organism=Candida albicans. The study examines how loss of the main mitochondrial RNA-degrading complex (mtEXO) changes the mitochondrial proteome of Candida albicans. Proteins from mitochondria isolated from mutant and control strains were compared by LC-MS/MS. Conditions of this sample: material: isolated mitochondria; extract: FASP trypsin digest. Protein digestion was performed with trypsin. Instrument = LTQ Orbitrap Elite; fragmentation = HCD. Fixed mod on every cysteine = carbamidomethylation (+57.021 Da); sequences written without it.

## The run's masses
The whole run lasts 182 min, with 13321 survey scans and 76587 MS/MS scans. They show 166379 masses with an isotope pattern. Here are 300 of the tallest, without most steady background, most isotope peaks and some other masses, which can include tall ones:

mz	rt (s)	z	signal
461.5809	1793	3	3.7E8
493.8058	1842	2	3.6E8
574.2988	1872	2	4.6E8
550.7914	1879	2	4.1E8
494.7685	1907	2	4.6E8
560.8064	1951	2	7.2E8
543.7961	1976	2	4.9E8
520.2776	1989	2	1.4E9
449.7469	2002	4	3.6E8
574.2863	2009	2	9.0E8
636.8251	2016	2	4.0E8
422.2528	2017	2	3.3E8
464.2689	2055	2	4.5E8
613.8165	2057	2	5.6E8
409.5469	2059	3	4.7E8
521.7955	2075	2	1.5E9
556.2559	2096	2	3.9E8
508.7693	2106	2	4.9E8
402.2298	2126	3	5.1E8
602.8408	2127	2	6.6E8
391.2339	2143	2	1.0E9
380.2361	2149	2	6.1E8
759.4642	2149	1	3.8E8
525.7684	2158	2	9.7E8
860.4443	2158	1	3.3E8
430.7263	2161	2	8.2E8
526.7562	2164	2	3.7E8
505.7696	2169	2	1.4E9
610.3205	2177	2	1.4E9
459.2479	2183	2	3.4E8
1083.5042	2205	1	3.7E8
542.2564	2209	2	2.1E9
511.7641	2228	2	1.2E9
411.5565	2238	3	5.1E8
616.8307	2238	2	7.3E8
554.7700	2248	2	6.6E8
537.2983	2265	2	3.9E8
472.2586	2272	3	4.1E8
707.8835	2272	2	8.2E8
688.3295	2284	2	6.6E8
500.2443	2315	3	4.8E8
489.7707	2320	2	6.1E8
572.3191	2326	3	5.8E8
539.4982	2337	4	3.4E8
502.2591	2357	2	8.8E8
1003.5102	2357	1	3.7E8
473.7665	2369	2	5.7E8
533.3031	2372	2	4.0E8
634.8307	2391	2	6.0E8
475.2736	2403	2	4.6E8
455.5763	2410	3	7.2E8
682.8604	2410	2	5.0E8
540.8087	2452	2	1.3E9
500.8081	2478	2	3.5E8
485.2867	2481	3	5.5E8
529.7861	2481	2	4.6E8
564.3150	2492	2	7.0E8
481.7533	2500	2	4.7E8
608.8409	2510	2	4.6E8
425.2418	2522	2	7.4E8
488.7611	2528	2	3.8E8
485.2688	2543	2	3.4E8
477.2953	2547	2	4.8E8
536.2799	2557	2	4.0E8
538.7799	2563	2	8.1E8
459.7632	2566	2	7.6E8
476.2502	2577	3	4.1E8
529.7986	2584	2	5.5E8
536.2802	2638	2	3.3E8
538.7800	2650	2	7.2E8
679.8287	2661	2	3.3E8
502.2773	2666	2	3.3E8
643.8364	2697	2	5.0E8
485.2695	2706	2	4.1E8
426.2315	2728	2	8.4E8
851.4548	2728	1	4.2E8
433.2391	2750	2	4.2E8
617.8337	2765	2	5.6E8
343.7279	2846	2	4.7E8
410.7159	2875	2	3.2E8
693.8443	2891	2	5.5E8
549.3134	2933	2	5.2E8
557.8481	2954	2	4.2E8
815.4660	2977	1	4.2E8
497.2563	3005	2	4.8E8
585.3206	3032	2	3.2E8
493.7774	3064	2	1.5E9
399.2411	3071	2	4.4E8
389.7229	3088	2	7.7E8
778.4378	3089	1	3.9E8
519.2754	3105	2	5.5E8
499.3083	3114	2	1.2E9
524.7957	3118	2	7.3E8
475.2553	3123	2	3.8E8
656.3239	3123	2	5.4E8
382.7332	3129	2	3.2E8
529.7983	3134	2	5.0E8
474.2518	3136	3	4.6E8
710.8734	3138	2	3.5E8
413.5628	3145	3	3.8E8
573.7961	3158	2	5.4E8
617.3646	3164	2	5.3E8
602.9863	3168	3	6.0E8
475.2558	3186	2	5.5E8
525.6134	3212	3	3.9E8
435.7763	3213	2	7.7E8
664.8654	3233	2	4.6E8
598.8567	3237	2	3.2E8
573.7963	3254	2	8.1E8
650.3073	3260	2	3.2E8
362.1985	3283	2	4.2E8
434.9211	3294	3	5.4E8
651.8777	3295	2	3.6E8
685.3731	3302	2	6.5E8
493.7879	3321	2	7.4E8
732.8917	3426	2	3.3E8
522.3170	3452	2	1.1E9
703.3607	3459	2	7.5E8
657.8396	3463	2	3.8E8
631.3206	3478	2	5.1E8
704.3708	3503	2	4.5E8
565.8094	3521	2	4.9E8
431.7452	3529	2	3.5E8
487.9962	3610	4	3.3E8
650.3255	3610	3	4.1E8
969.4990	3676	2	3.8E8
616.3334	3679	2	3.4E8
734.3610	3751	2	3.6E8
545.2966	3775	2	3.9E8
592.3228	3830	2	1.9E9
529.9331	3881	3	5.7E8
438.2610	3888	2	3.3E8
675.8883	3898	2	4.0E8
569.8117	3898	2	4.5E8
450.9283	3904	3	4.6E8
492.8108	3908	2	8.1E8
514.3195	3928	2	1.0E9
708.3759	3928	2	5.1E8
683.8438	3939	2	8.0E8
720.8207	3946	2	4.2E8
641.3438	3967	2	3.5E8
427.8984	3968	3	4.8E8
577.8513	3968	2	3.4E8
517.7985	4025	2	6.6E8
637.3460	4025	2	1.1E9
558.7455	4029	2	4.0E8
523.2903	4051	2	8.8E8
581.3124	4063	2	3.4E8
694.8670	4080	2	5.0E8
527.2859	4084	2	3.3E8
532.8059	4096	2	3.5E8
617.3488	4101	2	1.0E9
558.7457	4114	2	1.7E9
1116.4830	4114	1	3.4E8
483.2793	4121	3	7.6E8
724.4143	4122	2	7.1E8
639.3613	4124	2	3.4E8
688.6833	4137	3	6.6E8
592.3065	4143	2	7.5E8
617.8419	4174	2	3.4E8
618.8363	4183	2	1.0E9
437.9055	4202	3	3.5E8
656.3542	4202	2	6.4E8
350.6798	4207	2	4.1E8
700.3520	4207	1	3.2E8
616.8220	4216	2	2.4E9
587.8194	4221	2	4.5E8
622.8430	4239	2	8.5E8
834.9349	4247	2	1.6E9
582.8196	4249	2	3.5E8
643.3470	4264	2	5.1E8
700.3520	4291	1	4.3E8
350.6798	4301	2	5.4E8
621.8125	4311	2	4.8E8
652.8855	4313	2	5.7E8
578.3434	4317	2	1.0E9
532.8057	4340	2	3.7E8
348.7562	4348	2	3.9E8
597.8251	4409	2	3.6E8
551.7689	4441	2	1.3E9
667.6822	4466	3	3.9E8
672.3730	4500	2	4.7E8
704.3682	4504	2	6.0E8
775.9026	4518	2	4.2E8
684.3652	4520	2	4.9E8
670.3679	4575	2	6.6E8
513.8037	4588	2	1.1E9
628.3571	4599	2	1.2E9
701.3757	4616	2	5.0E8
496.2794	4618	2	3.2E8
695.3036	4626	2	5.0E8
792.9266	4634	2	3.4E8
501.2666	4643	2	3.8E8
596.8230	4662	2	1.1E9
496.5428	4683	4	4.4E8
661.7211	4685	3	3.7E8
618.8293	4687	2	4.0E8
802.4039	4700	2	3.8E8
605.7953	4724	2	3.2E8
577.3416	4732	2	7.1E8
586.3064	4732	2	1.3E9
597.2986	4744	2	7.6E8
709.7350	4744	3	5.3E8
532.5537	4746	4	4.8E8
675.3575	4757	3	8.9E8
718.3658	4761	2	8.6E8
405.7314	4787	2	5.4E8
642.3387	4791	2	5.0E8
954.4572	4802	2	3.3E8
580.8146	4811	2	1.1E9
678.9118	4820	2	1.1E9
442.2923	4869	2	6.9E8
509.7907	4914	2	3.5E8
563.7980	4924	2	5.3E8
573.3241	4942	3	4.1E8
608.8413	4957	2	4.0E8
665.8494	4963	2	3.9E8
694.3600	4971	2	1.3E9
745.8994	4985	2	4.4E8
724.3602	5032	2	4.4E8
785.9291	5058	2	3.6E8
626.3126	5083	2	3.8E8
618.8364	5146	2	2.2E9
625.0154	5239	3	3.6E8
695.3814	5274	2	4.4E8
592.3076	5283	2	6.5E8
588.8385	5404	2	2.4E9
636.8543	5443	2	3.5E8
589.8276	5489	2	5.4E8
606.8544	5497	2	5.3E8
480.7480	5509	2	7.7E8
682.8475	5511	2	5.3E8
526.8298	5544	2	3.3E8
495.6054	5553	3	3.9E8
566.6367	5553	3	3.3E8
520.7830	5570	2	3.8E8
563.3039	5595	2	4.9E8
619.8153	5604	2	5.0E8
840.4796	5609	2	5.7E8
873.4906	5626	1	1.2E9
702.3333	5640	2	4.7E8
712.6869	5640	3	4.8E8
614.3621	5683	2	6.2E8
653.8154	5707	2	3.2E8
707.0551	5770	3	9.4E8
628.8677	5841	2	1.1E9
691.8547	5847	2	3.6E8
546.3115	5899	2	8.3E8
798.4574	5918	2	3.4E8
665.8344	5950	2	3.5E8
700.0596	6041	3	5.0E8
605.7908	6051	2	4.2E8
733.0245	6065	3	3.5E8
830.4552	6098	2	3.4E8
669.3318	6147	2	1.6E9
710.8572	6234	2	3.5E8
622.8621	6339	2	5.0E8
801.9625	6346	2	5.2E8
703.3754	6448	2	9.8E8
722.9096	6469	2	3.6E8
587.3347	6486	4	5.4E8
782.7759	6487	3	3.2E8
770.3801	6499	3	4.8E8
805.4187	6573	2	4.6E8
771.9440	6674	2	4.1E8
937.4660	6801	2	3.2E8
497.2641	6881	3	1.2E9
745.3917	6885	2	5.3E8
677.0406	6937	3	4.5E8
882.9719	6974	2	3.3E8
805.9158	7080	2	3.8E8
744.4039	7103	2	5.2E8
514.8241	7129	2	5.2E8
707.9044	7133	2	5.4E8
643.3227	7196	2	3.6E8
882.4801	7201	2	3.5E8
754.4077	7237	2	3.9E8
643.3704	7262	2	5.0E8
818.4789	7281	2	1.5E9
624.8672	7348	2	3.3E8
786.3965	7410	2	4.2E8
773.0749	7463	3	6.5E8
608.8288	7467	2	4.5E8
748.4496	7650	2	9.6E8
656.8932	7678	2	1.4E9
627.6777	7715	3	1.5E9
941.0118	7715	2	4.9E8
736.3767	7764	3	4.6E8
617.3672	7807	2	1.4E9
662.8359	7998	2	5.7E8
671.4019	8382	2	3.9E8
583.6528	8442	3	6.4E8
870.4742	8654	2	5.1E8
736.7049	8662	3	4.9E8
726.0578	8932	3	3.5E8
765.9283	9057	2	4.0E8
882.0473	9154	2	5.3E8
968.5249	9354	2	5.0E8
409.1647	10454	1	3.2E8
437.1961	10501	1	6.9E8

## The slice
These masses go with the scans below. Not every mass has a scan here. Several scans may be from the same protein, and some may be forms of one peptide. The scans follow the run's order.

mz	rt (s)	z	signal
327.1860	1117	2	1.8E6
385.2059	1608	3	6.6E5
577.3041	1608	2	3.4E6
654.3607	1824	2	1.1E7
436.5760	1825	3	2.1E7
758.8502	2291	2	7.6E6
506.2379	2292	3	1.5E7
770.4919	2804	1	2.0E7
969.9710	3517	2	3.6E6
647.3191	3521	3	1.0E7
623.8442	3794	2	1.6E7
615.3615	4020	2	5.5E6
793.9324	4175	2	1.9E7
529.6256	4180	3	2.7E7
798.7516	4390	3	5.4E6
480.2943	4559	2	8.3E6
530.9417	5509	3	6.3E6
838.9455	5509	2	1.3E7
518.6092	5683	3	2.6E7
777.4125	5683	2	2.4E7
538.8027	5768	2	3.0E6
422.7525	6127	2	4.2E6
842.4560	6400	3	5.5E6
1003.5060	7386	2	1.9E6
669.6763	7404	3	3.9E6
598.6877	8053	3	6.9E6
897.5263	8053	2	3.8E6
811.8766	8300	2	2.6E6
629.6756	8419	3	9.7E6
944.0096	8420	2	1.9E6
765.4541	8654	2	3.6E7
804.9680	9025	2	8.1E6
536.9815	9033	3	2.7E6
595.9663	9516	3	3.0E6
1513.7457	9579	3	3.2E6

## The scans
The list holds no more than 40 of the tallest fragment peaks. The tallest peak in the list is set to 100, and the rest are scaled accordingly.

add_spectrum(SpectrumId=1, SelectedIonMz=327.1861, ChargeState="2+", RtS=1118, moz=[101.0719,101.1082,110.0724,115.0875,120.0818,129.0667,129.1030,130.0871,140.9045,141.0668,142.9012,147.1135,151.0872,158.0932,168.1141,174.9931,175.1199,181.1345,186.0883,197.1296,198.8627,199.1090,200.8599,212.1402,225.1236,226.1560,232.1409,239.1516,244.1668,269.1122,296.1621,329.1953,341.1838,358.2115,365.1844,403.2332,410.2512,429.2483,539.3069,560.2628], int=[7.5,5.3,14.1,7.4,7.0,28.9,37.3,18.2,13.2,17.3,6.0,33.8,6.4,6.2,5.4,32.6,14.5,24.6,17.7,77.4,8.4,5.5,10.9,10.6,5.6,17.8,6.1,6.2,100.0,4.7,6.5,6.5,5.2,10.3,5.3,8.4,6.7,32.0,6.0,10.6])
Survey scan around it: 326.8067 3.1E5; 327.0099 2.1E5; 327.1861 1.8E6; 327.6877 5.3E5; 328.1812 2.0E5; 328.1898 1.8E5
Peak assignments: no ion series assigned
Rank 1: none found

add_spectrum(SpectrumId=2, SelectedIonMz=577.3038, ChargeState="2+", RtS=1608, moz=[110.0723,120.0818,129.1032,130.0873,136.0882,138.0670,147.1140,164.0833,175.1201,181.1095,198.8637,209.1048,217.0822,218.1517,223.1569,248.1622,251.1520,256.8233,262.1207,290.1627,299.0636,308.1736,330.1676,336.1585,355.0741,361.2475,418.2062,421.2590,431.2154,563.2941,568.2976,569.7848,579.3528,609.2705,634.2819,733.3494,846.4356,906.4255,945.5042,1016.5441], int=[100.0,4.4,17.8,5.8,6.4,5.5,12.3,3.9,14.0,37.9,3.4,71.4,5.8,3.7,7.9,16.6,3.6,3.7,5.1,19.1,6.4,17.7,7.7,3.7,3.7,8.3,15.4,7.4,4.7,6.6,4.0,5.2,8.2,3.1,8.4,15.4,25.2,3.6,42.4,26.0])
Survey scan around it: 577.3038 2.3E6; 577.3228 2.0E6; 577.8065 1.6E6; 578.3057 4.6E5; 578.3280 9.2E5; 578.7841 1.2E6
Peak assignments: y1 +R (175.12), y3 +NE (418.21), y5 +TD (634.28), y6 +V (733.35), y7 +I (846.44), y8 +V (945.50), y9 +A (1016.54), b2 +HA (209.10), b3 +V (308.17), b4 +I (421.26), b3-H2O (290.16), a2 (181.11), precursor-H2O^2 (568.30), internal TD (217.08), immonium H (110.07)
Rank 1: HAVIVTDNER (99%)

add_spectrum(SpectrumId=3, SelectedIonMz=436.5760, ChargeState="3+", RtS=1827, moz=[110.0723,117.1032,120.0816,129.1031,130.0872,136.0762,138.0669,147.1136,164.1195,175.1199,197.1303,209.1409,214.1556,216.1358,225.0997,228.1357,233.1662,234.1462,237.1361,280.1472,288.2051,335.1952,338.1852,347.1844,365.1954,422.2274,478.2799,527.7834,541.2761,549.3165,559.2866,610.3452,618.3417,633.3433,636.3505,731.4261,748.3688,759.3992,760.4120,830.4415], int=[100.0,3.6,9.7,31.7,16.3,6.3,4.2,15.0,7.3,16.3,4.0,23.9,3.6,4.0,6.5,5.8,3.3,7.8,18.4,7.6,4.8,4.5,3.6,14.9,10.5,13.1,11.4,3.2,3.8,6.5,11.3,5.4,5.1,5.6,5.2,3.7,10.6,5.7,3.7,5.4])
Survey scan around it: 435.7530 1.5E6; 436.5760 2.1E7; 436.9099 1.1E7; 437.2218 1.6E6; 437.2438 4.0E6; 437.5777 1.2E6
Peak assignments: y1 +K (147.11), y2 +S (234.15), y3 +T (335.20), y4 +S (422.23), y5 +H (559.29), y5^2 (280.15), y7 +SL (759.40), y8 +A (830.44), b2 +HV (237.14), b3 +Q (365.20), b4 +L (478.28), b5 +A (549.32), b6 +S (636.35), y1-H2O (129.10), y1-NH3 (130.09), y2-H2O (216.14), y5-H2O (541.28), y10-NH3^2 (527.78), b3-H2O (347.18), b6-H2O (618.34), b7-H2O (731.43), a2 (209.14), internal HS (225.10), internal VQ (228.14), internal SLH (338.19), immonium H (110.07)
Rank 1: HVQLASLHSTSK (99%)

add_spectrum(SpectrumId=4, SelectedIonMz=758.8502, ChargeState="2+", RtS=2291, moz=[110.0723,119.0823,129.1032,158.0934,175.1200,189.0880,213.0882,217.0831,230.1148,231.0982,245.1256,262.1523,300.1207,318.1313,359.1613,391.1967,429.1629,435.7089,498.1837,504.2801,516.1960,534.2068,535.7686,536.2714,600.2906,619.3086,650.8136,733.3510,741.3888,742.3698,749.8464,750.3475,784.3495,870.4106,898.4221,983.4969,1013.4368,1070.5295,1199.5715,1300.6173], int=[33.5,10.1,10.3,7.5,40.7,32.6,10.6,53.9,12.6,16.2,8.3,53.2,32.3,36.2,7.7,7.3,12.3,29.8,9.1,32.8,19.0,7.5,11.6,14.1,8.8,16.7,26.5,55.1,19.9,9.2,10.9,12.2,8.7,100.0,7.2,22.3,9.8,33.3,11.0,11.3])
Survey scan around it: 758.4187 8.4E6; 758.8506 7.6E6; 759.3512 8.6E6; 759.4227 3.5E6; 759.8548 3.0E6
Peak assignments: y1 +R (175.12), y2 +S (262.15), y3 +E (391.20), y4 +L (504.28), y5 +D (619.31), y6 +N (733.35), y7 +H (870.41), y7^2 (435.71), y8 +I (983.50), y9 +S (1070.53), y9^2 (535.77), y10 +E (1199.57), y10^2 (600.29), y11 +T (1300.62), y11^2 (650.81), b2 +SE (217.08), b3 +T (318.13), b5 +ES (534.21), b7 +IH (784.35), y1-NH3 (158.09), y2-NH3 (245.13), b3-H2O (300.12), b4-H2O (429.16), b5-H2O (516.20), a2 (189.09), precursor-H2O^2 (749.85), internal ET-H2O (213.09), internal ET (231.10), immonium H (110.07), y9^2 13C (536.27), precursor-H2O^2 13C (750.35)
Rank 1: SETESIHNDLESR (99%)

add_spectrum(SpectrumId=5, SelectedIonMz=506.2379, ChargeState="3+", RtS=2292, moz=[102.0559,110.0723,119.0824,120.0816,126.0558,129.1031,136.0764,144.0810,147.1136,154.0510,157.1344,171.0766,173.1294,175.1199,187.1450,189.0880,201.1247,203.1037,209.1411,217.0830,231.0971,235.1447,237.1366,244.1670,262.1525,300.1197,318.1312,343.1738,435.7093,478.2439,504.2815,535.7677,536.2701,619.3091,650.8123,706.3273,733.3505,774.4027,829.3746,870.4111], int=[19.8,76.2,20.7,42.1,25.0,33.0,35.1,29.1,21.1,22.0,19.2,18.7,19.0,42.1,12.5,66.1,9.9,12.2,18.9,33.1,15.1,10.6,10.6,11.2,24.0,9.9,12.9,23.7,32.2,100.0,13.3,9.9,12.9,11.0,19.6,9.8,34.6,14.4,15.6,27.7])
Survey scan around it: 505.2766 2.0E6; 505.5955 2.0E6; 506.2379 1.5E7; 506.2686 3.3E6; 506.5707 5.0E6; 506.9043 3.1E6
Same neutral mass as scan 4, in a different charge state and at about the same time. Shared peaks include scan 4's y2, y4, y5, y6, y7, y7^2, y9^2 and y11^2.
Peak assignments: y1 +R (175.12), y2 +S (262.15), y4 +LE (504.28), y5 +D (619.31), y6 +N (733.35), y7 +H (870.41), y7^2 (435.71), y9^2 +SI (535.77), y11^2 +TE (650.81), b2 +SE (217.08), b3 +T (318.13), y12-H2O^2 (706.33), b3-H2O (300.12), a2 (189.09), internal SI-CO (173.13), internal SI (201.12), internal ET-CO (203.10), internal ET (231.10), immonium E (102.06), immonium H (110.07), y9^2 13C (536.27)
Rank 1: SETESIHNDLESR (99%)

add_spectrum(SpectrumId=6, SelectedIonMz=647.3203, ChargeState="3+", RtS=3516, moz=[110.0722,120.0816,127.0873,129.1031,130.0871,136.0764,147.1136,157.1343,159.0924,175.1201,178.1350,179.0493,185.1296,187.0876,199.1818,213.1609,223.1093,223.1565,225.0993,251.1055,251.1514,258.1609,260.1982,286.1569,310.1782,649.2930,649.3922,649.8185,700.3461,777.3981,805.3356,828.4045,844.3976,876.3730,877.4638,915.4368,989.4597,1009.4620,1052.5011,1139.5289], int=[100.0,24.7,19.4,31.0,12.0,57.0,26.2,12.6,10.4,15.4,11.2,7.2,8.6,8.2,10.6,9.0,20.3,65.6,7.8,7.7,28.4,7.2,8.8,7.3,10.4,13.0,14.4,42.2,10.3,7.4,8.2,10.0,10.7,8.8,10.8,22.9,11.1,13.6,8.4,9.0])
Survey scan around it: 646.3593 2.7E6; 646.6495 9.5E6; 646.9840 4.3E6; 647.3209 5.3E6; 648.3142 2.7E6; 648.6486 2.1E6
Peak assignments: y1 +R (175.12), y6 (700.35), y7 +Q (828.40), y8 +S (915.44), y9 +H (1052.50), y10 +S (1139.53), y16^2 (844.40), b2 +HI (251.15), a2 (223.16), internal YS-CO (223.11), internal SH (225.10), internal YS (251.11), immonium H (110.07), immonium F (120.08), immonium Y (136.08)
Rank 1: HIGSIGAYSHSQGASYFR with an M+2 precursor (90%)

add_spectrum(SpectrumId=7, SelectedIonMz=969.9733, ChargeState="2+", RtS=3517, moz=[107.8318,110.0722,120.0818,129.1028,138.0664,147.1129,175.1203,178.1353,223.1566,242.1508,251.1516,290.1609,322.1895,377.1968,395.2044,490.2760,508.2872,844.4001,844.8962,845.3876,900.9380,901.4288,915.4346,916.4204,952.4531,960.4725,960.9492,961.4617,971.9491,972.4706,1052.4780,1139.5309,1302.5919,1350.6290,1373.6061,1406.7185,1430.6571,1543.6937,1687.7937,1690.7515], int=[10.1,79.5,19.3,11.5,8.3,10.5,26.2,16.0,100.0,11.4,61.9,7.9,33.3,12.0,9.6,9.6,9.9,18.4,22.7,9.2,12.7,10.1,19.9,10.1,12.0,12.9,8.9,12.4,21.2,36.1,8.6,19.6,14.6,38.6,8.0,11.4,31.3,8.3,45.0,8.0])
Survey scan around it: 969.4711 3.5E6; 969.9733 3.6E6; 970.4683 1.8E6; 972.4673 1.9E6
Peak assignments: y1 +R (175.12), y2 +F (322.19), y8 (915.43), y9 +H (1052.48), y10 +S (1139.53), y11 +Y (1302.59), y13 +GA (1430.66), y16 +GSI (1687.79), y16^2 (844.40), y17^2 +I (900.94), b2 +HI (251.15), b4 +GS (395.20), b5 +I (508.29), b3-H2O (290.16), b4-H2O (377.20), b5-H2O (490.28), a2 (223.16), precursor-H2O^2 (960.47), precursor-NH3^2 (960.95), internal IGA (242.15), immonium H (110.07), immonium F (120.08), y16^2 13C (844.90)
Rank 1: HIGSIGAYSHSQGASYFR with an M+1 precursor (99%)

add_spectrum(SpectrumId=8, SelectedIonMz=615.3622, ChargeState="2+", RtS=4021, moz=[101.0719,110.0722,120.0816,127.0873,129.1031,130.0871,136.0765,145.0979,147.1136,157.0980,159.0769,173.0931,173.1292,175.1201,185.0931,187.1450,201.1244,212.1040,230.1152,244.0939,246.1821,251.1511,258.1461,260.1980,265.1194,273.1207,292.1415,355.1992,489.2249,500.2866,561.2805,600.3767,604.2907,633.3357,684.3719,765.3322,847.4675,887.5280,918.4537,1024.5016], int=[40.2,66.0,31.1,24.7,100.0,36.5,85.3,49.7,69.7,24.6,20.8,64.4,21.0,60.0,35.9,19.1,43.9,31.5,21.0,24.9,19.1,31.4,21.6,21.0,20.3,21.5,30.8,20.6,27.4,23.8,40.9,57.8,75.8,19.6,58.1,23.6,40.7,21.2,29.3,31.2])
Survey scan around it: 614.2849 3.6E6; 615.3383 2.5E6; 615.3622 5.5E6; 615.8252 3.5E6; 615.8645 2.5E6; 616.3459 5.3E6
Peak assignments: y1 +K (147.11), y2 +V (246.18), y6 (600.38), y9 +SSI (887.53), b2 +QT (230.12), y1-H2O (129.10), y1-NH3 (130.09), b2-H2O (212.10), a1 (101.07)
Rank 1: QTISSIPSAVVK (90%)

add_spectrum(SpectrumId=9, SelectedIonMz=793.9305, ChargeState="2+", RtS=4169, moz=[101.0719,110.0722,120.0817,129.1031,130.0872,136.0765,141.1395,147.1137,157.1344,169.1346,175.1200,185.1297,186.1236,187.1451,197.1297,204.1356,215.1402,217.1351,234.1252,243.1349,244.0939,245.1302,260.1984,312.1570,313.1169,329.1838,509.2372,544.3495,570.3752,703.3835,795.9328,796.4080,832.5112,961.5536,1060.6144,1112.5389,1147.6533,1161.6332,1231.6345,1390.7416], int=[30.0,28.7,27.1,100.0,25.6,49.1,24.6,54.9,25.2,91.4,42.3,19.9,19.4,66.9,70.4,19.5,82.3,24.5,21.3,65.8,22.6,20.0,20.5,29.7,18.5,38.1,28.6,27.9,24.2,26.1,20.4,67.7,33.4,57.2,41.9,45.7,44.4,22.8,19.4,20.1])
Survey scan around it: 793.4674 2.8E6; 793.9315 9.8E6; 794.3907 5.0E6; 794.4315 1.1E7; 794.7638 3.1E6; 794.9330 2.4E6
Peak assignments: y1 +K (147.11), y2 +I (260.20), y5 +GIN (544.35), y11 (1231.63), b2 +EL (243.13), y1-H2O (129.10), y1-NH3 (130.09), a2 (215.14), immonium Q (101.07)
Rank 1: ELIETNQSQGINIK (90%)

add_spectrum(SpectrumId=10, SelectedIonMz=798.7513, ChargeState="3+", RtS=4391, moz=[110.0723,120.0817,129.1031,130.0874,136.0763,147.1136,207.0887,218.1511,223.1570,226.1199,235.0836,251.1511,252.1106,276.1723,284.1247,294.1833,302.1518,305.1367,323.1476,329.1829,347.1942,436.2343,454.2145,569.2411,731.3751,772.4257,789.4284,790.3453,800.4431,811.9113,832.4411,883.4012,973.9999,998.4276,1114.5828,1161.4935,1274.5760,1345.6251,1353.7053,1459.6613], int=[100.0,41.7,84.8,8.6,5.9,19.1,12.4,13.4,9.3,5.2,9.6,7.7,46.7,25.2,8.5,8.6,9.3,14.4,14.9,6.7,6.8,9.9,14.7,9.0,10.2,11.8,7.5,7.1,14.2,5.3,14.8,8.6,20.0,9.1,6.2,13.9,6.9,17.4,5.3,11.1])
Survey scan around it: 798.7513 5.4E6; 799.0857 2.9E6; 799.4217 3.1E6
Peak assignments: y1 +K (147.11), y2 +A (218.15), y3 +E (347.19), y7 (772.43), y10 +DIN (1114.58), y15^2 (832.44), y18^2 +PAD (974.00), b7 (731.38), b15^2 (811.91), y1-H2O (129.10), y1-NH3 (130.09), y3-H2O (329.18), b3-H2O (302.15), internal PQ (226.12), internal FK (276.17), internal PAD (284.12), immonium H (110.07), immonium F (120.08)
Rank 1: ATFKPADPLTTHDINPQTVEAK (90%)

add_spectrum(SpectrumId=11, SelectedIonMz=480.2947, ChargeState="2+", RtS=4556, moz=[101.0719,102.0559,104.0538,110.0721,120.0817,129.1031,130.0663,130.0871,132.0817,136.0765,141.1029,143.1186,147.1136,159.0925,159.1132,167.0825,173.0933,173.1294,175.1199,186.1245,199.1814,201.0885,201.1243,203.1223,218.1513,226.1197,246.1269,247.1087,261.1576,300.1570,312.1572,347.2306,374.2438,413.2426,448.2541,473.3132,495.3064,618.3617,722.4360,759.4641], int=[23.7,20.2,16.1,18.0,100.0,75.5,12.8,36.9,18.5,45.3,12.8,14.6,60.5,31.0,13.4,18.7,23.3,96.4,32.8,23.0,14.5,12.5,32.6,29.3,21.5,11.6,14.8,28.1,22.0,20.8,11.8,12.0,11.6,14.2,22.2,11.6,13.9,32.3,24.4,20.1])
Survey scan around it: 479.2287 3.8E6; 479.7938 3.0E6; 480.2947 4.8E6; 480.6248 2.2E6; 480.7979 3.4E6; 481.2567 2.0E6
Peak assignments: y1 +K (147.11), y3 +IS (347.23), y7 (759.46), b2 +TV (201.12), y1-H2O (129.10), y1-NH3 (130.09), a2 (173.13), internal ALD (300.16), internal ALDI (413.24)
Rank 1: TVALDIISK (90%)

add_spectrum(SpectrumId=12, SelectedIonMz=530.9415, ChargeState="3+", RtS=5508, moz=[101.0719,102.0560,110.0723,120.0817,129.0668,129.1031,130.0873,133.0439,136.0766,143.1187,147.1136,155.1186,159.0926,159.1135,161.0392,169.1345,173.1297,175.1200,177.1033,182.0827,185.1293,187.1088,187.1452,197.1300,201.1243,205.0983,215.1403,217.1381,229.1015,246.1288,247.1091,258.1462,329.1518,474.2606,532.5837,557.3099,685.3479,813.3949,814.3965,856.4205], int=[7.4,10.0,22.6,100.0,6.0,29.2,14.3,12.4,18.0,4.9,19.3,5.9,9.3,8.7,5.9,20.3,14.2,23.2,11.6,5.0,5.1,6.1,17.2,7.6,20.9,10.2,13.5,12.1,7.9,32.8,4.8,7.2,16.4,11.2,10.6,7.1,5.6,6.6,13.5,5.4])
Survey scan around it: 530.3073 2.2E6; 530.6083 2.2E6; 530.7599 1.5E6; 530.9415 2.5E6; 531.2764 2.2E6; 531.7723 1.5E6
Peak assignments: y1 +K (147.11), y7 (856.42), y1-H2O (129.10), y1-NH3 (130.09), immonium H (110.07), immonium Y (136.08)
Rank 1: SKPMKYHMIDVNK (45%); CLSLLFHQDSLEK with an M+1 precursor (20%)

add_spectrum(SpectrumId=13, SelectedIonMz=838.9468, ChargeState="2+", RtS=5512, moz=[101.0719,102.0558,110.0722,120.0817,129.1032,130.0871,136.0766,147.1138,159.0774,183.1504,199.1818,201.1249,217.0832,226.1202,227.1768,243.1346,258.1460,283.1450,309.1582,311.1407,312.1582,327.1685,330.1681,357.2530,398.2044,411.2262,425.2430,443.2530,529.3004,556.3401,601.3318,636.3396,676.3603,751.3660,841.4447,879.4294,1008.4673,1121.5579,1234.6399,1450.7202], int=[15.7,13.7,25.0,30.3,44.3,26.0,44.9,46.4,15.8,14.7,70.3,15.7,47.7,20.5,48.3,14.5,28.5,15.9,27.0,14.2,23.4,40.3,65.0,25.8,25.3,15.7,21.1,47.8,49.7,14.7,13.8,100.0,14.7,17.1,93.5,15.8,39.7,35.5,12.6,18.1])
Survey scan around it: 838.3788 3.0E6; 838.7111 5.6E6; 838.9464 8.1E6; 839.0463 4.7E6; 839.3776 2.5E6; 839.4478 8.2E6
Peak assignments: y1 +K (147.11), y3 +TY (411.23), y5 +PQ (636.34), y6 +D (751.37), y7 +Q (879.43), y8 +E (1008.47), y9 +I (1121.56), y10 +L (1234.64), y12 +SE (1450.72), b2 +IL (227.18), b4 +SE (443.25), b5 +L (556.34), y1-H2O (129.10), y1-NH3 (130.09), b4-H2O (425.24), a2 (199.18), internal LS (201.12), internal SE (217.08), internal PQ (226.12), internal EL (243.13), internal PQT-H2O (309.16), internal LSE-H2O (312.16), internal PQT (327.17), internal LSE (330.17), immonium Q (101.07), immonium E (102.06), immonium Y (136.08)
Rank 1: ILSELIEQDPQTYK (99%)

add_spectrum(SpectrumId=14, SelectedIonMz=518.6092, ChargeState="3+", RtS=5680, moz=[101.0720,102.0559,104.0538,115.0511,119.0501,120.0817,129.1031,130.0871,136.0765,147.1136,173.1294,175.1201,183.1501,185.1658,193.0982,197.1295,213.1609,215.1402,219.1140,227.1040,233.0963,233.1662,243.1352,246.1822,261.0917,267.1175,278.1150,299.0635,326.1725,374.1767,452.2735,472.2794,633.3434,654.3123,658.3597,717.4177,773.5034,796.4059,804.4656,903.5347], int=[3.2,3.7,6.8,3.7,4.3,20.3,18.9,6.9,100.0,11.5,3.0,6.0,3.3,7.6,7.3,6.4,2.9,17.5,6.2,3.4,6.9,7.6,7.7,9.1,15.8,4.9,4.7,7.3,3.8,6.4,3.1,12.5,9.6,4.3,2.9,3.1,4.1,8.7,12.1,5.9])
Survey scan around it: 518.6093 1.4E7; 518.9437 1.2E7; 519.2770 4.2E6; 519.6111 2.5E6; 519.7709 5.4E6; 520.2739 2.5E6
Peak assignments: y1 +K (147.11), y2 +V (246.18), y4 +PE (472.28), y7 +GFK (804.47), y8 +V (903.53), y8^2 (452.27), b2 +GG (115.05), b3 +Y (278.12), y1-H2O (129.10), y1-NH3 (130.09), internal LV-CO (185.17), internal LV (213.16), internal EL-CO (215.14), internal PE (227.10), internal ME-CO (233.10), internal EL (243.14), internal ME (261.09), internal PEV (326.17), internal MEL (374.18), immonium E (102.06), immonium M (104.05), immonium F (120.08), immonium Y (136.08)
Rank 1: GGYMELVGFKPEVK (99%)

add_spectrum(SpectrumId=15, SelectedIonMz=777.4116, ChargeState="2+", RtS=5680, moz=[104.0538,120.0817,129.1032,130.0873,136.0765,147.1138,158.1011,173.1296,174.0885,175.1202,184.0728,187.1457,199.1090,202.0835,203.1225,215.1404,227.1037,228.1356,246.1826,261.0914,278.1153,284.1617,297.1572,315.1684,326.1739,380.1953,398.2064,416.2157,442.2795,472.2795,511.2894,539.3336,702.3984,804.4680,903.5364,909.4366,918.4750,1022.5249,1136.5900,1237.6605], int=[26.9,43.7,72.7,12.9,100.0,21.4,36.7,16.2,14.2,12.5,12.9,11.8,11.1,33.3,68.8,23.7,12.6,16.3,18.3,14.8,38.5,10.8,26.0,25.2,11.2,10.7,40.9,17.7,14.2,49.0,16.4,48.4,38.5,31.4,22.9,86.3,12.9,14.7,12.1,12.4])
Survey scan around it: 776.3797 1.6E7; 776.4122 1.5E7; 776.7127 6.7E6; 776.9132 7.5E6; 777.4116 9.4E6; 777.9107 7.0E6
Same neutral mass as scan 14, at another charge and at about the same time. Shared peaks include scan 14's b3, y1, y2, y4, y7 and y8.
Peak assignments: y1 +K (147.11), y2 +V (246.18), y4 +PE (472.28), y7 +GFK (804.47), y8 +V (903.54), b3 +GGY (278.12), y1-H2O (129.10), y1-NH3 (130.09), internal PEV (326.17), immonium M (104.05), immonium F (120.08), immonium Y (136.08)
Rank 1: GGYMELVGFKPEVK (90%)
Looks chimeric with: NSITLIPSENFTSK (2+, m/z 775.91): b2 (202.08), b3 (315.17), b4 (416.22), y8 (909.44), y9 (1022.52)

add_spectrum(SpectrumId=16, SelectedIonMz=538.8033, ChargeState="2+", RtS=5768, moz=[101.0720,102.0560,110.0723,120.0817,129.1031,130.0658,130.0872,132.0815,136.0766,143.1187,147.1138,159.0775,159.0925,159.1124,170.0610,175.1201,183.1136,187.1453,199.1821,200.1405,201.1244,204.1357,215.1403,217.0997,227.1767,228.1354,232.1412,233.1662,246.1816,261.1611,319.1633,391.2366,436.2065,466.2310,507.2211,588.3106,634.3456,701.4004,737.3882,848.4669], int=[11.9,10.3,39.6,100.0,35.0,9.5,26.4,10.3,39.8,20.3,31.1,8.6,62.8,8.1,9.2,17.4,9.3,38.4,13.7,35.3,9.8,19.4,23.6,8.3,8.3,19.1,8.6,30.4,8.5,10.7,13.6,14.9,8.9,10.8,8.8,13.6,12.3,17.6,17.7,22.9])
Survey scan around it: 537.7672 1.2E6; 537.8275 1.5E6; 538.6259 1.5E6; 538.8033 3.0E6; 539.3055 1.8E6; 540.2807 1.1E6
Peak assignments: y1 +R (175.12), y2 +G (232.14), y5 +LNE (588.31), y6 +L (701.40), y7 +F (848.47), b2 +NL (228.14), a2 (200.14), immonium E (102.06), immonium F (120.08)
Rank 1: NLFLLNEGR with an M+1 precursor (99%)

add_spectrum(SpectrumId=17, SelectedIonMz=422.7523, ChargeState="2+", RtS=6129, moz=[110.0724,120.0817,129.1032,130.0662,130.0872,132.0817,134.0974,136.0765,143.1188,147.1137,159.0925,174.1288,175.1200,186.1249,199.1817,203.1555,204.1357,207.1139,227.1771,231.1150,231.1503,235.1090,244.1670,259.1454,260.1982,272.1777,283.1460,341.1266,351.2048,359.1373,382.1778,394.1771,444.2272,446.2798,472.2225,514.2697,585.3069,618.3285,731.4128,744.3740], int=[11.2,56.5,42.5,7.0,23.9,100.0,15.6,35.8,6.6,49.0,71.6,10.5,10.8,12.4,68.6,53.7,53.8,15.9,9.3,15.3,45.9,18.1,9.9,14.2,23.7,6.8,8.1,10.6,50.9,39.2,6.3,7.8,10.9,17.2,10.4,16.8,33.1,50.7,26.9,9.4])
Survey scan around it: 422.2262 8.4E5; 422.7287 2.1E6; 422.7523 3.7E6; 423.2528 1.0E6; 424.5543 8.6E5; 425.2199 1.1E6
Peak assignments: y1 +K (147.11), y2 +L (260.20), y3 +W (446.28), y5 +GD (618.33), y6 +L (731.41), b2 +LL (227.18), b5 +GDW (585.31), y1-H2O (129.10), y1-NH3 (130.09), a2 (199.18), internal GDW (359.14), internal LGDW (472.22), immonium W (159.09)
Rank 1: LLGDWLK (99%)

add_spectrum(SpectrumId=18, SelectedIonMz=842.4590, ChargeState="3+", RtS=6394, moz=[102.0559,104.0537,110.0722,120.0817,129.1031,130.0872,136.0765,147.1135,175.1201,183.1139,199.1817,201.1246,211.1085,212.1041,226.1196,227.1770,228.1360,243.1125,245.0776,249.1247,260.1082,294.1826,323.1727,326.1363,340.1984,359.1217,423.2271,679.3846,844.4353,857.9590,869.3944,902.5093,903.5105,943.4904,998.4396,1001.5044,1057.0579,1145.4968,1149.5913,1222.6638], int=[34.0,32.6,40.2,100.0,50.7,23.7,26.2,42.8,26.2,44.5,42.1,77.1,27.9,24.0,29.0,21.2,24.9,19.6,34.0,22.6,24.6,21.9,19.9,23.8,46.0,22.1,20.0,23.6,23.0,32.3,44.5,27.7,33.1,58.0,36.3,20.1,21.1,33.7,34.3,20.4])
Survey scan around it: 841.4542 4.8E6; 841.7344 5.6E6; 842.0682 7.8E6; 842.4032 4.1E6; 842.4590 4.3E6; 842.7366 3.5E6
Peak assignments: y1 +R (175.12), y13^2 (857.96), y15^2 +GN (943.49), y17^2 +NI (1057.06), y19^2 +NA (1149.59), b2 +II (227.18), b7-NH3 (679.38), a2 (199.18), immonium E (102.06), immonium Y (136.08)
Rank 1: IINANIGNPQQLEQRPLTWYR with an M+1 precursor (90%)

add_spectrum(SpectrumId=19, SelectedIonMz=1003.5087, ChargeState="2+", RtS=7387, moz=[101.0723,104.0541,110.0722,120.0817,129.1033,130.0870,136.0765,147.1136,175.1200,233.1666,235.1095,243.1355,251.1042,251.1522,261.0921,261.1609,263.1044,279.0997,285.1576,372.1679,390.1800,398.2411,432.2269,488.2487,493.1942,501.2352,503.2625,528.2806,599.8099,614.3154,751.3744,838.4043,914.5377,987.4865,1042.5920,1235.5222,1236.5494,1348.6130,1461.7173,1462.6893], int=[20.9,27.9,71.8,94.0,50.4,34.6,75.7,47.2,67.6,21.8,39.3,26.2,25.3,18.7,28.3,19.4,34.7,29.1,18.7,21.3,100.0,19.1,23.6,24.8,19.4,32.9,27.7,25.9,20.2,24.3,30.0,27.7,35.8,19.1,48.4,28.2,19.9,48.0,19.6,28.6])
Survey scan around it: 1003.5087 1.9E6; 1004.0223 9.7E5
Peak assignments: y1 +R (175.12), y4 +PTD (488.25), y10 (1235.52), y11 +I (1348.61), y12 +I (1461.72), b2 +FI (261.16), b4 +GN (432.23), b5-NH3 (528.28), a2 (233.17), internal IGN (285.16), internal QFN (390.18), internal IGNL (398.24), immonium Q (101.07), immonium F (120.08)
Rank 1: FIGNLIIENDQFNPTDR (90%)

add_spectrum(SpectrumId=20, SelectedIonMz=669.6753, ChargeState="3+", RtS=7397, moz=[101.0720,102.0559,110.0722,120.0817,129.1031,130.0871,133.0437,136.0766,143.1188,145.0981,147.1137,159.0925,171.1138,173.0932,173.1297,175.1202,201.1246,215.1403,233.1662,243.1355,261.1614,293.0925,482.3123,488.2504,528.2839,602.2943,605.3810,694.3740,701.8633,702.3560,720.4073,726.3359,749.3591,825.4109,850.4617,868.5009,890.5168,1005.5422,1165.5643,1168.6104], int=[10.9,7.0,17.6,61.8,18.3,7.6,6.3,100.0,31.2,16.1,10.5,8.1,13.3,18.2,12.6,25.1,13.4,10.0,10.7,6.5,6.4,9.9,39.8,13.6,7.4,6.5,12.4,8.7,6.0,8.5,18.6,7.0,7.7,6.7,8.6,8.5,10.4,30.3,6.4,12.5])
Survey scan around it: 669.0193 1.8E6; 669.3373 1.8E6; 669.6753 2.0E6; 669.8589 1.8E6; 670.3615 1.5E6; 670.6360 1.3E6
Peak assignments: y1 +R (175.12), y4 +PTD (488.25), y5 +N (602.29), y6 +F (749.36), b2 +FI (261.16), b5-NH3 (528.28), a2 (233.17), immonium Q (101.07), immonium E (102.06), immonium F (120.08)
Rank 1: FIGNLIIENDQFNPTDR with an M+1 precursor (90%)

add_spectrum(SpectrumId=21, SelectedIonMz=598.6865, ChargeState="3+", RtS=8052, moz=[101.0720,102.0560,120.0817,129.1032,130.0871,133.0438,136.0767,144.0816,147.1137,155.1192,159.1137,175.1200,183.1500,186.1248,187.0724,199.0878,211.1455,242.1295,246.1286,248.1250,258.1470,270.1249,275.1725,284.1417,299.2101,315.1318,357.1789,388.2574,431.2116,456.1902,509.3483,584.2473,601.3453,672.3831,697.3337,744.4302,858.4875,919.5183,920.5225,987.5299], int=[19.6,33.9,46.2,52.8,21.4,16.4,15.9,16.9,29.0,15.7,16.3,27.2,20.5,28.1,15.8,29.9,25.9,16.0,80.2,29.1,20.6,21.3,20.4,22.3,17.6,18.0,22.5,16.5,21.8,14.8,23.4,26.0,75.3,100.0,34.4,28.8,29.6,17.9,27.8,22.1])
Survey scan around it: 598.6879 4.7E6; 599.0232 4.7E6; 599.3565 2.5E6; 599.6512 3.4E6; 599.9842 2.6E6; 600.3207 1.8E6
Peak assignments: y1 +K (147.11), y2 +Q (275.17), y3 +I (388.26), y6 +NEL (744.43), b2 +GK (186.12), b3 +I (299.21), b5 +PI (509.35), y1-H2O (129.10), y1-NH3 (130.09), y2-NH3 (258.15), b9-NH3 (920.52), internal ELN (357.18), immonium Q (101.07), immonium E (102.06)
Rank 1: GKIPIIADELNELIQK (90%)

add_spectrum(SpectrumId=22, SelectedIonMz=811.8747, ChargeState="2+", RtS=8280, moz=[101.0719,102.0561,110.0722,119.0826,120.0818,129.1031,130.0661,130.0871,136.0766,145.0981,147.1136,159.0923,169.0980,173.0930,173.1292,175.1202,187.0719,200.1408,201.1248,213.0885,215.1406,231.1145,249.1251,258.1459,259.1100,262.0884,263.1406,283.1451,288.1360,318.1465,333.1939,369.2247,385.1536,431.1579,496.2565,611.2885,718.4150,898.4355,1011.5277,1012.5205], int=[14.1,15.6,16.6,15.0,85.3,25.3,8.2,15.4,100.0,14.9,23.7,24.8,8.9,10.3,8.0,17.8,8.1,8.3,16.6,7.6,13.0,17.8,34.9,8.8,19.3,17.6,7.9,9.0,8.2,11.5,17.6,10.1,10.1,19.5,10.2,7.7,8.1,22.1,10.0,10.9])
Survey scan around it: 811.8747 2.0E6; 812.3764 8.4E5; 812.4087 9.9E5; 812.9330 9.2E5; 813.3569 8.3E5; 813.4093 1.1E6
Peak assignments: y1 +K (147.11), y2 +W (333.19), y3 +Y (496.26), y4 +D (611.29), y7 +SSI (898.44), y8 +L (1011.53), y1-H2O (129.10), y1-NH3 (130.09), b2-H2O (259.11), b4-H2O (431.16), a1 (102.06), a2 (249.13), internal LS-CO (173.13), internal LS (201.12), immonium F (120.08), immonium Y (136.08), immonium W (159.09)
Rank 1: EFGDYLSSIDYWK (99%)

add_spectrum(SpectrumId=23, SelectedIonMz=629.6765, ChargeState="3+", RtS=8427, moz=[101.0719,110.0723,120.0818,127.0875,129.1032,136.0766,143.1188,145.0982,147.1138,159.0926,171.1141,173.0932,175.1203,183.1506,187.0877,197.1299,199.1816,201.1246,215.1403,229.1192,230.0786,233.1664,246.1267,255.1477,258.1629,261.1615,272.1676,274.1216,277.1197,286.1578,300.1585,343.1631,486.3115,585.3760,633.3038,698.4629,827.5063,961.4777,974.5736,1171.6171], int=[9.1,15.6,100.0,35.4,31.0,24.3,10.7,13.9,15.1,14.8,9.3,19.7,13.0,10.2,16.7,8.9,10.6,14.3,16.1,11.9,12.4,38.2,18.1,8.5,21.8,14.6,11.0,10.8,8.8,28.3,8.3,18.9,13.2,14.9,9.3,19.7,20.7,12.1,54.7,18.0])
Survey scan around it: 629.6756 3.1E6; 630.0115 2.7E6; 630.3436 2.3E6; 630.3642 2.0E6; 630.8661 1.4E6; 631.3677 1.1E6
Peak assignments: y1 +K (147.11), y5 (633.30), y8 +TNI (961.48), y10 +PL (1171.62), b2 +FL (261.16), y1-H2O (129.10), a2 (233.17), internal LDN (343.16), immonium H (110.07), immonium F (120.08)
Rank 1: FLLDNLPLTNIDSFHK (90%)
Looks chimeric with: VWFELVTIPR (2+, m/z 630.36): y1 (175.12), b2 (286.16), y5 (585.38), y6 (698.46), y7 (827.51), y8 (974.57)

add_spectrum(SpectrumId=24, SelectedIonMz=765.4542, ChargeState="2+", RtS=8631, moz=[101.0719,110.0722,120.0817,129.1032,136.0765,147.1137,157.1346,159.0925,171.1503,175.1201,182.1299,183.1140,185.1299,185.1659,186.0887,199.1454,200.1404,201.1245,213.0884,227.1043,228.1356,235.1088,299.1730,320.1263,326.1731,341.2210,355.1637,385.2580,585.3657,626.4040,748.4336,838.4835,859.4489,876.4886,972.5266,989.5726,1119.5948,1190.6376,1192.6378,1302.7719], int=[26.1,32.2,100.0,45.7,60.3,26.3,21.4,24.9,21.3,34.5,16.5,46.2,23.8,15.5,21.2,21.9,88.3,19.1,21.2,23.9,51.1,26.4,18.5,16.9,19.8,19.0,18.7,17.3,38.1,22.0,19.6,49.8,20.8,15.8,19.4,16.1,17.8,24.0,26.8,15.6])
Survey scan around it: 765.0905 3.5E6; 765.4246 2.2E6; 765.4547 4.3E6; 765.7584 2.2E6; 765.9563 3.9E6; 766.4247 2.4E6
Peak assignments: y1 +K (147.11), y5 (585.37), y6 +Y (748.43), y7 +Q (876.49), y8 +L (989.57), y11 +LSL (1302.77), b2 +QV (228.14), b3 +L (341.22), y1-H2O (129.10), a1 (101.07), a2 (200.14), internal PDL (326.17), immonium Y (136.08)
Rank 1: QVLSLLQYPDLLK (98%)
Looks chimeric with: VVVTELALEFPEQPDLQPIR (3+, m/z 765.09): y1 (175.12), b2 (199.15), y3 (385.26), y5 (626.40), y7 (838.48), y10 (1192.64)

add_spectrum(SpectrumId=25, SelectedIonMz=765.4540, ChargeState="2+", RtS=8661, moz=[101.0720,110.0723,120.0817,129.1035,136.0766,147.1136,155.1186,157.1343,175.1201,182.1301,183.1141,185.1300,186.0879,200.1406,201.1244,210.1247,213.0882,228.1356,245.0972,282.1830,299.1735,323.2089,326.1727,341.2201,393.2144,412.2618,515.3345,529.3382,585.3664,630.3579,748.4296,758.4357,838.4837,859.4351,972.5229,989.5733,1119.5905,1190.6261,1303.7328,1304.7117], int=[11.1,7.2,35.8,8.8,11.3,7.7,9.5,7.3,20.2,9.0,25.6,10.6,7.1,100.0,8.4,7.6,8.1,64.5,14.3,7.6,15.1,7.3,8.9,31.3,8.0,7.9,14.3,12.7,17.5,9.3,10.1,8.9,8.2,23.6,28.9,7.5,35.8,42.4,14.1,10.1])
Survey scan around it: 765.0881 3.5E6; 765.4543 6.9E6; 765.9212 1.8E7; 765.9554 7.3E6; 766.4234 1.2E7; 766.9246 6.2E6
Same precursor as scan 24. Shared peaks include that scan's b2, b3, y1, y5, y6 and y8.
Peak assignments: y1 +K (147.11), y5 (585.37), y6 +Y (748.43), y8 +LQ (989.57), b2 +QV (228.14), b3 +L (341.22), y1-H2O (129.10), b2-H2O (210.12), b3-H2O (323.21), a1 (101.07), a2 (200.14), internal LS-H2O (183.11), internal LS (201.12), internal PD (213.09), internal PDL (326.17), immonium Y (136.08)
Rank 1: QVLSLLQYPDLLK (99%)
Looks chimeric with: NLIAFLNDDNLIR (2+, m/z 765.92): y1 (175.12), y4 (515.33), y5 (630.36), y7 (859.44), y8 (972.52), y9 (1119.59), y10 (1190.63)

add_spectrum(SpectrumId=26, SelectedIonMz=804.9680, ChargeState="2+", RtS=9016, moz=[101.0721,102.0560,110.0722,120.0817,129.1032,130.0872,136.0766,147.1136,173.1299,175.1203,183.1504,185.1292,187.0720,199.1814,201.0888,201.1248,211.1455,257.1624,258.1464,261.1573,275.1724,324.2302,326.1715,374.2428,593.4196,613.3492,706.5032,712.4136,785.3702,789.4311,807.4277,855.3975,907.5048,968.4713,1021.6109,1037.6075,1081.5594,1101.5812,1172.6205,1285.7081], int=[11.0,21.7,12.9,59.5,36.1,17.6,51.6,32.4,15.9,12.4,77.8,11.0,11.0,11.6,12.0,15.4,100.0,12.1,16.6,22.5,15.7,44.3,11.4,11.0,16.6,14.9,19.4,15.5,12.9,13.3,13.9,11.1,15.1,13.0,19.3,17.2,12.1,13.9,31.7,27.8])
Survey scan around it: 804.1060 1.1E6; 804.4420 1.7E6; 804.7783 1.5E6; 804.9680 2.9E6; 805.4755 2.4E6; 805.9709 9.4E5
Relative to scan 21, this peptide measures about 185.12 Da lighter. Shared peaks include scan 21's y1 and y2. Moved by the same mass: scan 21's b5 to 324.23 (b3 here).
Peak assignments: y1 +K (147.11), y2 +Q (275.17), y9 (1101.58), y10 +A (1172.62), y11 +I (1285.71), b2 +IP (211.15), b3 +I (324.23), y1-H2O (129.10), y1-NH3 (130.09), y2-H2O (257.16), y2-NH3 (258.15), a2 (183.15), internal IA (185.13), internal AD (187.07), immonium Q (101.07), immonium E (102.06)
Rank 1: IPIIADELNELIQK (90%)

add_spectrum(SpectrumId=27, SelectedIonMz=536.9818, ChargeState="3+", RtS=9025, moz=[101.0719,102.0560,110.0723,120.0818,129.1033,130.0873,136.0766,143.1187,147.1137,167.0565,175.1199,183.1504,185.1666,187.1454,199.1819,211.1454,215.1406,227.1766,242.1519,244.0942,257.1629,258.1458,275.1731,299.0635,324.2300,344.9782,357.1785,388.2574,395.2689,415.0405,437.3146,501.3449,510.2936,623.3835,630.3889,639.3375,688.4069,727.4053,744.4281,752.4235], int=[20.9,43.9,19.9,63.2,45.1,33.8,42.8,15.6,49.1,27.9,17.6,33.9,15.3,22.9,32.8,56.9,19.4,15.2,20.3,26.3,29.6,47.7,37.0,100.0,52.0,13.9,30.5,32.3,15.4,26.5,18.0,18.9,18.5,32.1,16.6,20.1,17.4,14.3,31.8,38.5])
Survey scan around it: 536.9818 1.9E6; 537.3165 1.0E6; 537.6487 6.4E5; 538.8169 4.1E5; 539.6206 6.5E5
The same neutral mass as scan 26, at another charge and at about the same time. Shared peaks include scan 26's b2, b3, y1 and y2.
Peak assignments: y1 +K (147.11), y2 +Q (275.17), y3 +I (388.26), y4 +L (501.34), y5 +E (630.39), y6 +N (744.43), b2 +IP (211.15), b3 +I (324.23), b4 +I (437.31), b6 +AD (623.38), b7 +E (752.42), y1-H2O (129.10), y1-NH3 (130.09), y2-H2O (257.16), y2-NH3 (258.15), y6-NH3 (727.41), a2 (183.15), internal II-CO (199.18), internal II (227.18), internal IQ (242.15), internal NE (244.09), internal ELN (357.18), internal PIIA (395.27), internal PIIAD (510.29), internal PIIADE (639.34), immonium Q (101.07), immonium E (102.06)
Rank 1: IPIIADELNELIQK (99%)

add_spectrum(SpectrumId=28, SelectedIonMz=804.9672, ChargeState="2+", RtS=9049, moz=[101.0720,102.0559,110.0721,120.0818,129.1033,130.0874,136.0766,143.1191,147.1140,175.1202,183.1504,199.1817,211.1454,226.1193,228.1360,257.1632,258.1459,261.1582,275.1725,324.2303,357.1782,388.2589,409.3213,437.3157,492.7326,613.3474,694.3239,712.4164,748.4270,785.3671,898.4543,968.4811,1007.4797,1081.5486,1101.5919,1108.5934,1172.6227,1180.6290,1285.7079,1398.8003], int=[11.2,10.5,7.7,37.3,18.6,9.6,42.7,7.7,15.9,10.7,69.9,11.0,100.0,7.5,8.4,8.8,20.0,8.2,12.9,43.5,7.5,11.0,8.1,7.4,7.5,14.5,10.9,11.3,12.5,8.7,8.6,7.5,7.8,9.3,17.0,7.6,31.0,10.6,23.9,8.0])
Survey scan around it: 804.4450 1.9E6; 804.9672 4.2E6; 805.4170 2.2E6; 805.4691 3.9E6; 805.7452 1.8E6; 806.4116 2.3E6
Same precursor as scan 26. Shared peaks include that scan's b2, b3, y1, y2, y9, y10 and y11.
Peak assignments: y1 +K (147.11), y2 +Q (275.17), y3 +I (388.26), y9 (1101.59), y10 +A (1172.62), y11 +I (1285.71), y12 +I (1398.80), y13^2 +P (748.43), b2 +IP (211.15), b3 +I (324.23), b4 +I (437.32), b10 (1108.59), y1-H2O (129.10), y1-NH3 (130.09), y2-H2O (257.16), y2-NH3 (258.15), a2 (183.15), a4 (409.32), internal LN (228.14), internal ELN (357.18), immonium Q (101.07), immonium E (102.06)
Rank 1: IPIIADELNELIQK (99%)

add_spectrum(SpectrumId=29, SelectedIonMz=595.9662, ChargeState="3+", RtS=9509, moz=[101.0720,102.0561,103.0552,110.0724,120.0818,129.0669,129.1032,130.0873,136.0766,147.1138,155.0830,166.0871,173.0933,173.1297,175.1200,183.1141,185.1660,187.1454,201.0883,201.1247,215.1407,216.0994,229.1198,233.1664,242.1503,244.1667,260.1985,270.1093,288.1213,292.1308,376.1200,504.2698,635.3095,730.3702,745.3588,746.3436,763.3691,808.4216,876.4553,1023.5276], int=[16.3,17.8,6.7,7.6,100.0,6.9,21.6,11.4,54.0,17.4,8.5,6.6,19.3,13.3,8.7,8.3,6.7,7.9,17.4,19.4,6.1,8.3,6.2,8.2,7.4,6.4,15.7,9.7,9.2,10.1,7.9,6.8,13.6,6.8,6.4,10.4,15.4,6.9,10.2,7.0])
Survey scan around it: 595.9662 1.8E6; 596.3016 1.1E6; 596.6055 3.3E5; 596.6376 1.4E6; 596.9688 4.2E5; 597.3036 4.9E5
Peak assignments: y1 +K (147.11), y2 +I (260.20), y4 +ED (504.27), y5 +M (635.31), y7 +LQ (876.46), b2 +AE (201.09), b3 +S (288.12), b7 (763.37), b9 +FL (1023.53), y1-H2O (129.10), y1-NH3 (130.09), b3-H2O (270.11), b7-H2O (745.36), b7-NH3 (746.34), a2 (173.09), internal SL-CO (173.13), internal SL-H2O (183.11), internal SL (201.12), internal DI (229.12), internal LQ (242.15), internal YQ (292.13), internal MED (376.12), immonium Q (101.07), immonium E (102.06), immonium F (120.08), immonium Y (136.08)
Rank 1: AESLYQAFLQMEDIK (99%)

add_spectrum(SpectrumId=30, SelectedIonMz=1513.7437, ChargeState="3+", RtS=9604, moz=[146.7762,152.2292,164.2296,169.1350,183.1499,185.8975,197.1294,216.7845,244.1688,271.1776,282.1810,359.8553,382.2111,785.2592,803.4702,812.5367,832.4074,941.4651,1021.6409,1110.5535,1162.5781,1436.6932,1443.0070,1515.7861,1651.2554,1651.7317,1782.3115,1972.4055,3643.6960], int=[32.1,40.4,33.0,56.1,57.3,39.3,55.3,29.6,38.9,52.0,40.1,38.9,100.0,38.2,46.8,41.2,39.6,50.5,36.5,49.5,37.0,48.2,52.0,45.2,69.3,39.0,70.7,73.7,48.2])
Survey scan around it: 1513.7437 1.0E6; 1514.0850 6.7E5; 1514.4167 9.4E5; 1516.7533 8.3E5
Peak assignments: no ion series assigned
Rank 1: unassigned

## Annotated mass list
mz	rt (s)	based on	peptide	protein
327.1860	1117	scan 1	unknown	-
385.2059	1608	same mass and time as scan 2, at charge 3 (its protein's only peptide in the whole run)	HAVIVTDNER	NOP4 (rests on one peptide)
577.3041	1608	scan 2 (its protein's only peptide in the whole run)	HAVIVTDNER	NOP4 (rests on one peptide)
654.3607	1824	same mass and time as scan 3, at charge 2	HVQLASLHSTSK	ALT1
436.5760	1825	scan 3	HVQLASLHSTSK	ALT1
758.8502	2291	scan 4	SETESIHNDLESR	ALT1
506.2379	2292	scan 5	SETESIHNDLESR	ALT1
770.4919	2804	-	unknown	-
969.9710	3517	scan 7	HIGSIGAYSHSQGASYFR with an M+1 precursor	ALT1
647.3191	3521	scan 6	HIGSIGAYSHSQGASYFR with an M+2 precursor	ALT1
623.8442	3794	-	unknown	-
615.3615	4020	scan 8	QTISSIPSAVVK	Nucleocytoplasmic transporter (A0A1D8PM92)
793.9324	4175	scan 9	ELIETNQSQGINIK	ALT1
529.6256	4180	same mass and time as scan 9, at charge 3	ELIETNQSQGINIK	ALT1
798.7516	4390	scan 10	ATFKPADPLTTHDINPQTVEAK	ALT1
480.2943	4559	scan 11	TVALDIISK	Nucleocytoplasmic transporter (A0A1D8PM92)
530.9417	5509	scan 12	SKPMKYHMIDVNK (only a guess)	Nucleocytoplasmic transporter (A0A1D8PM92), if the peptide is right
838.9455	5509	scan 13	ILSELIEQDPQTYK	ALT1
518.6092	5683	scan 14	GGYMELVGFKPEVK	ALT1
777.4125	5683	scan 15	GGYMELVGFKPEVK	ALT1
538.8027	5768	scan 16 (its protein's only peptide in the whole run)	NLFLLNEGR with an M+1 precursor	NOP4 (rests on one peptide)
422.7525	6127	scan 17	LLGDWLK	Nucleocytoplasmic transporter (A0A1D8PM92)
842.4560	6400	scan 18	IINANIGNPQQLEQRPLTWYR with an M+1 precursor	ALT1
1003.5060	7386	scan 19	FIGNLIIENDQFNPTDR	Nucleocytoplasmic transporter (A0A1D8PM92)
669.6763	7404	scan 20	FIGNLIIENDQFNPTDR with an M+1 precursor	Nucleocytoplasmic transporter (A0A1D8PM92)
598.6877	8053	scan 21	GKIPIIADELNELIQK	ALT1
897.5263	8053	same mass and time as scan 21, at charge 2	GKIPIIADELNELIQK	ALT1
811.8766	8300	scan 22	EFGDYLSSIDYWK	Nucleocytoplasmic transporter (A0A1D8PM92)
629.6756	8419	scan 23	FLLDNLPLTNIDSFHK	Nucleocytoplasmic transporter (A0A1D8PM92)
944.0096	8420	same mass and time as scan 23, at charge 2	FLLDNLPLTNIDSFHK	Nucleocytoplasmic transporter (A0A1D8PM92)
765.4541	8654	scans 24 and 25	QVLSLLQYPDLLK	ALT1
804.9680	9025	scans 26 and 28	IPIIADELNELIQK	ALT1
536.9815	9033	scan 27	IPIIADELNELIQK	ALT1
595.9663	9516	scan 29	AESLYQAFLQMEDIK	ALT1
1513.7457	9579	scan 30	unknown	-

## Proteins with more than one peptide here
- Scans 2 and 16: 2 peptides of mRNA-binding ribosome biosynthesis protein (NOP4, A0A1D8PD99). These scans cover residues 61-70 and 432-440 of its 741 residues.
- Scans 3, 4, 5, 6, 7, 9, 10, 13, 14, 15, 18, 21, 24, 25, 26, 27, 28 and 29: 12 peptides of Glutamate pyruvate transaminase (ALT1, A0A1D8PJP4). These scans cover residues 27-48, 53-68, 80-113, 138-155, 242-255, 310-335, 345-358 and 398-425 of its 520 residues.
- Scans 8, 11, 17, 19, 20, 22 and 23: 6 peptides of Nucleocytoplasmic transporter (CAALFM_C405180CA, A0A1D8PM92). These scans cover residues 1003-1009, 1084-1095, 1190-1202 and 1350-1391 of its 1415 residues. Scan 12 may belong here too.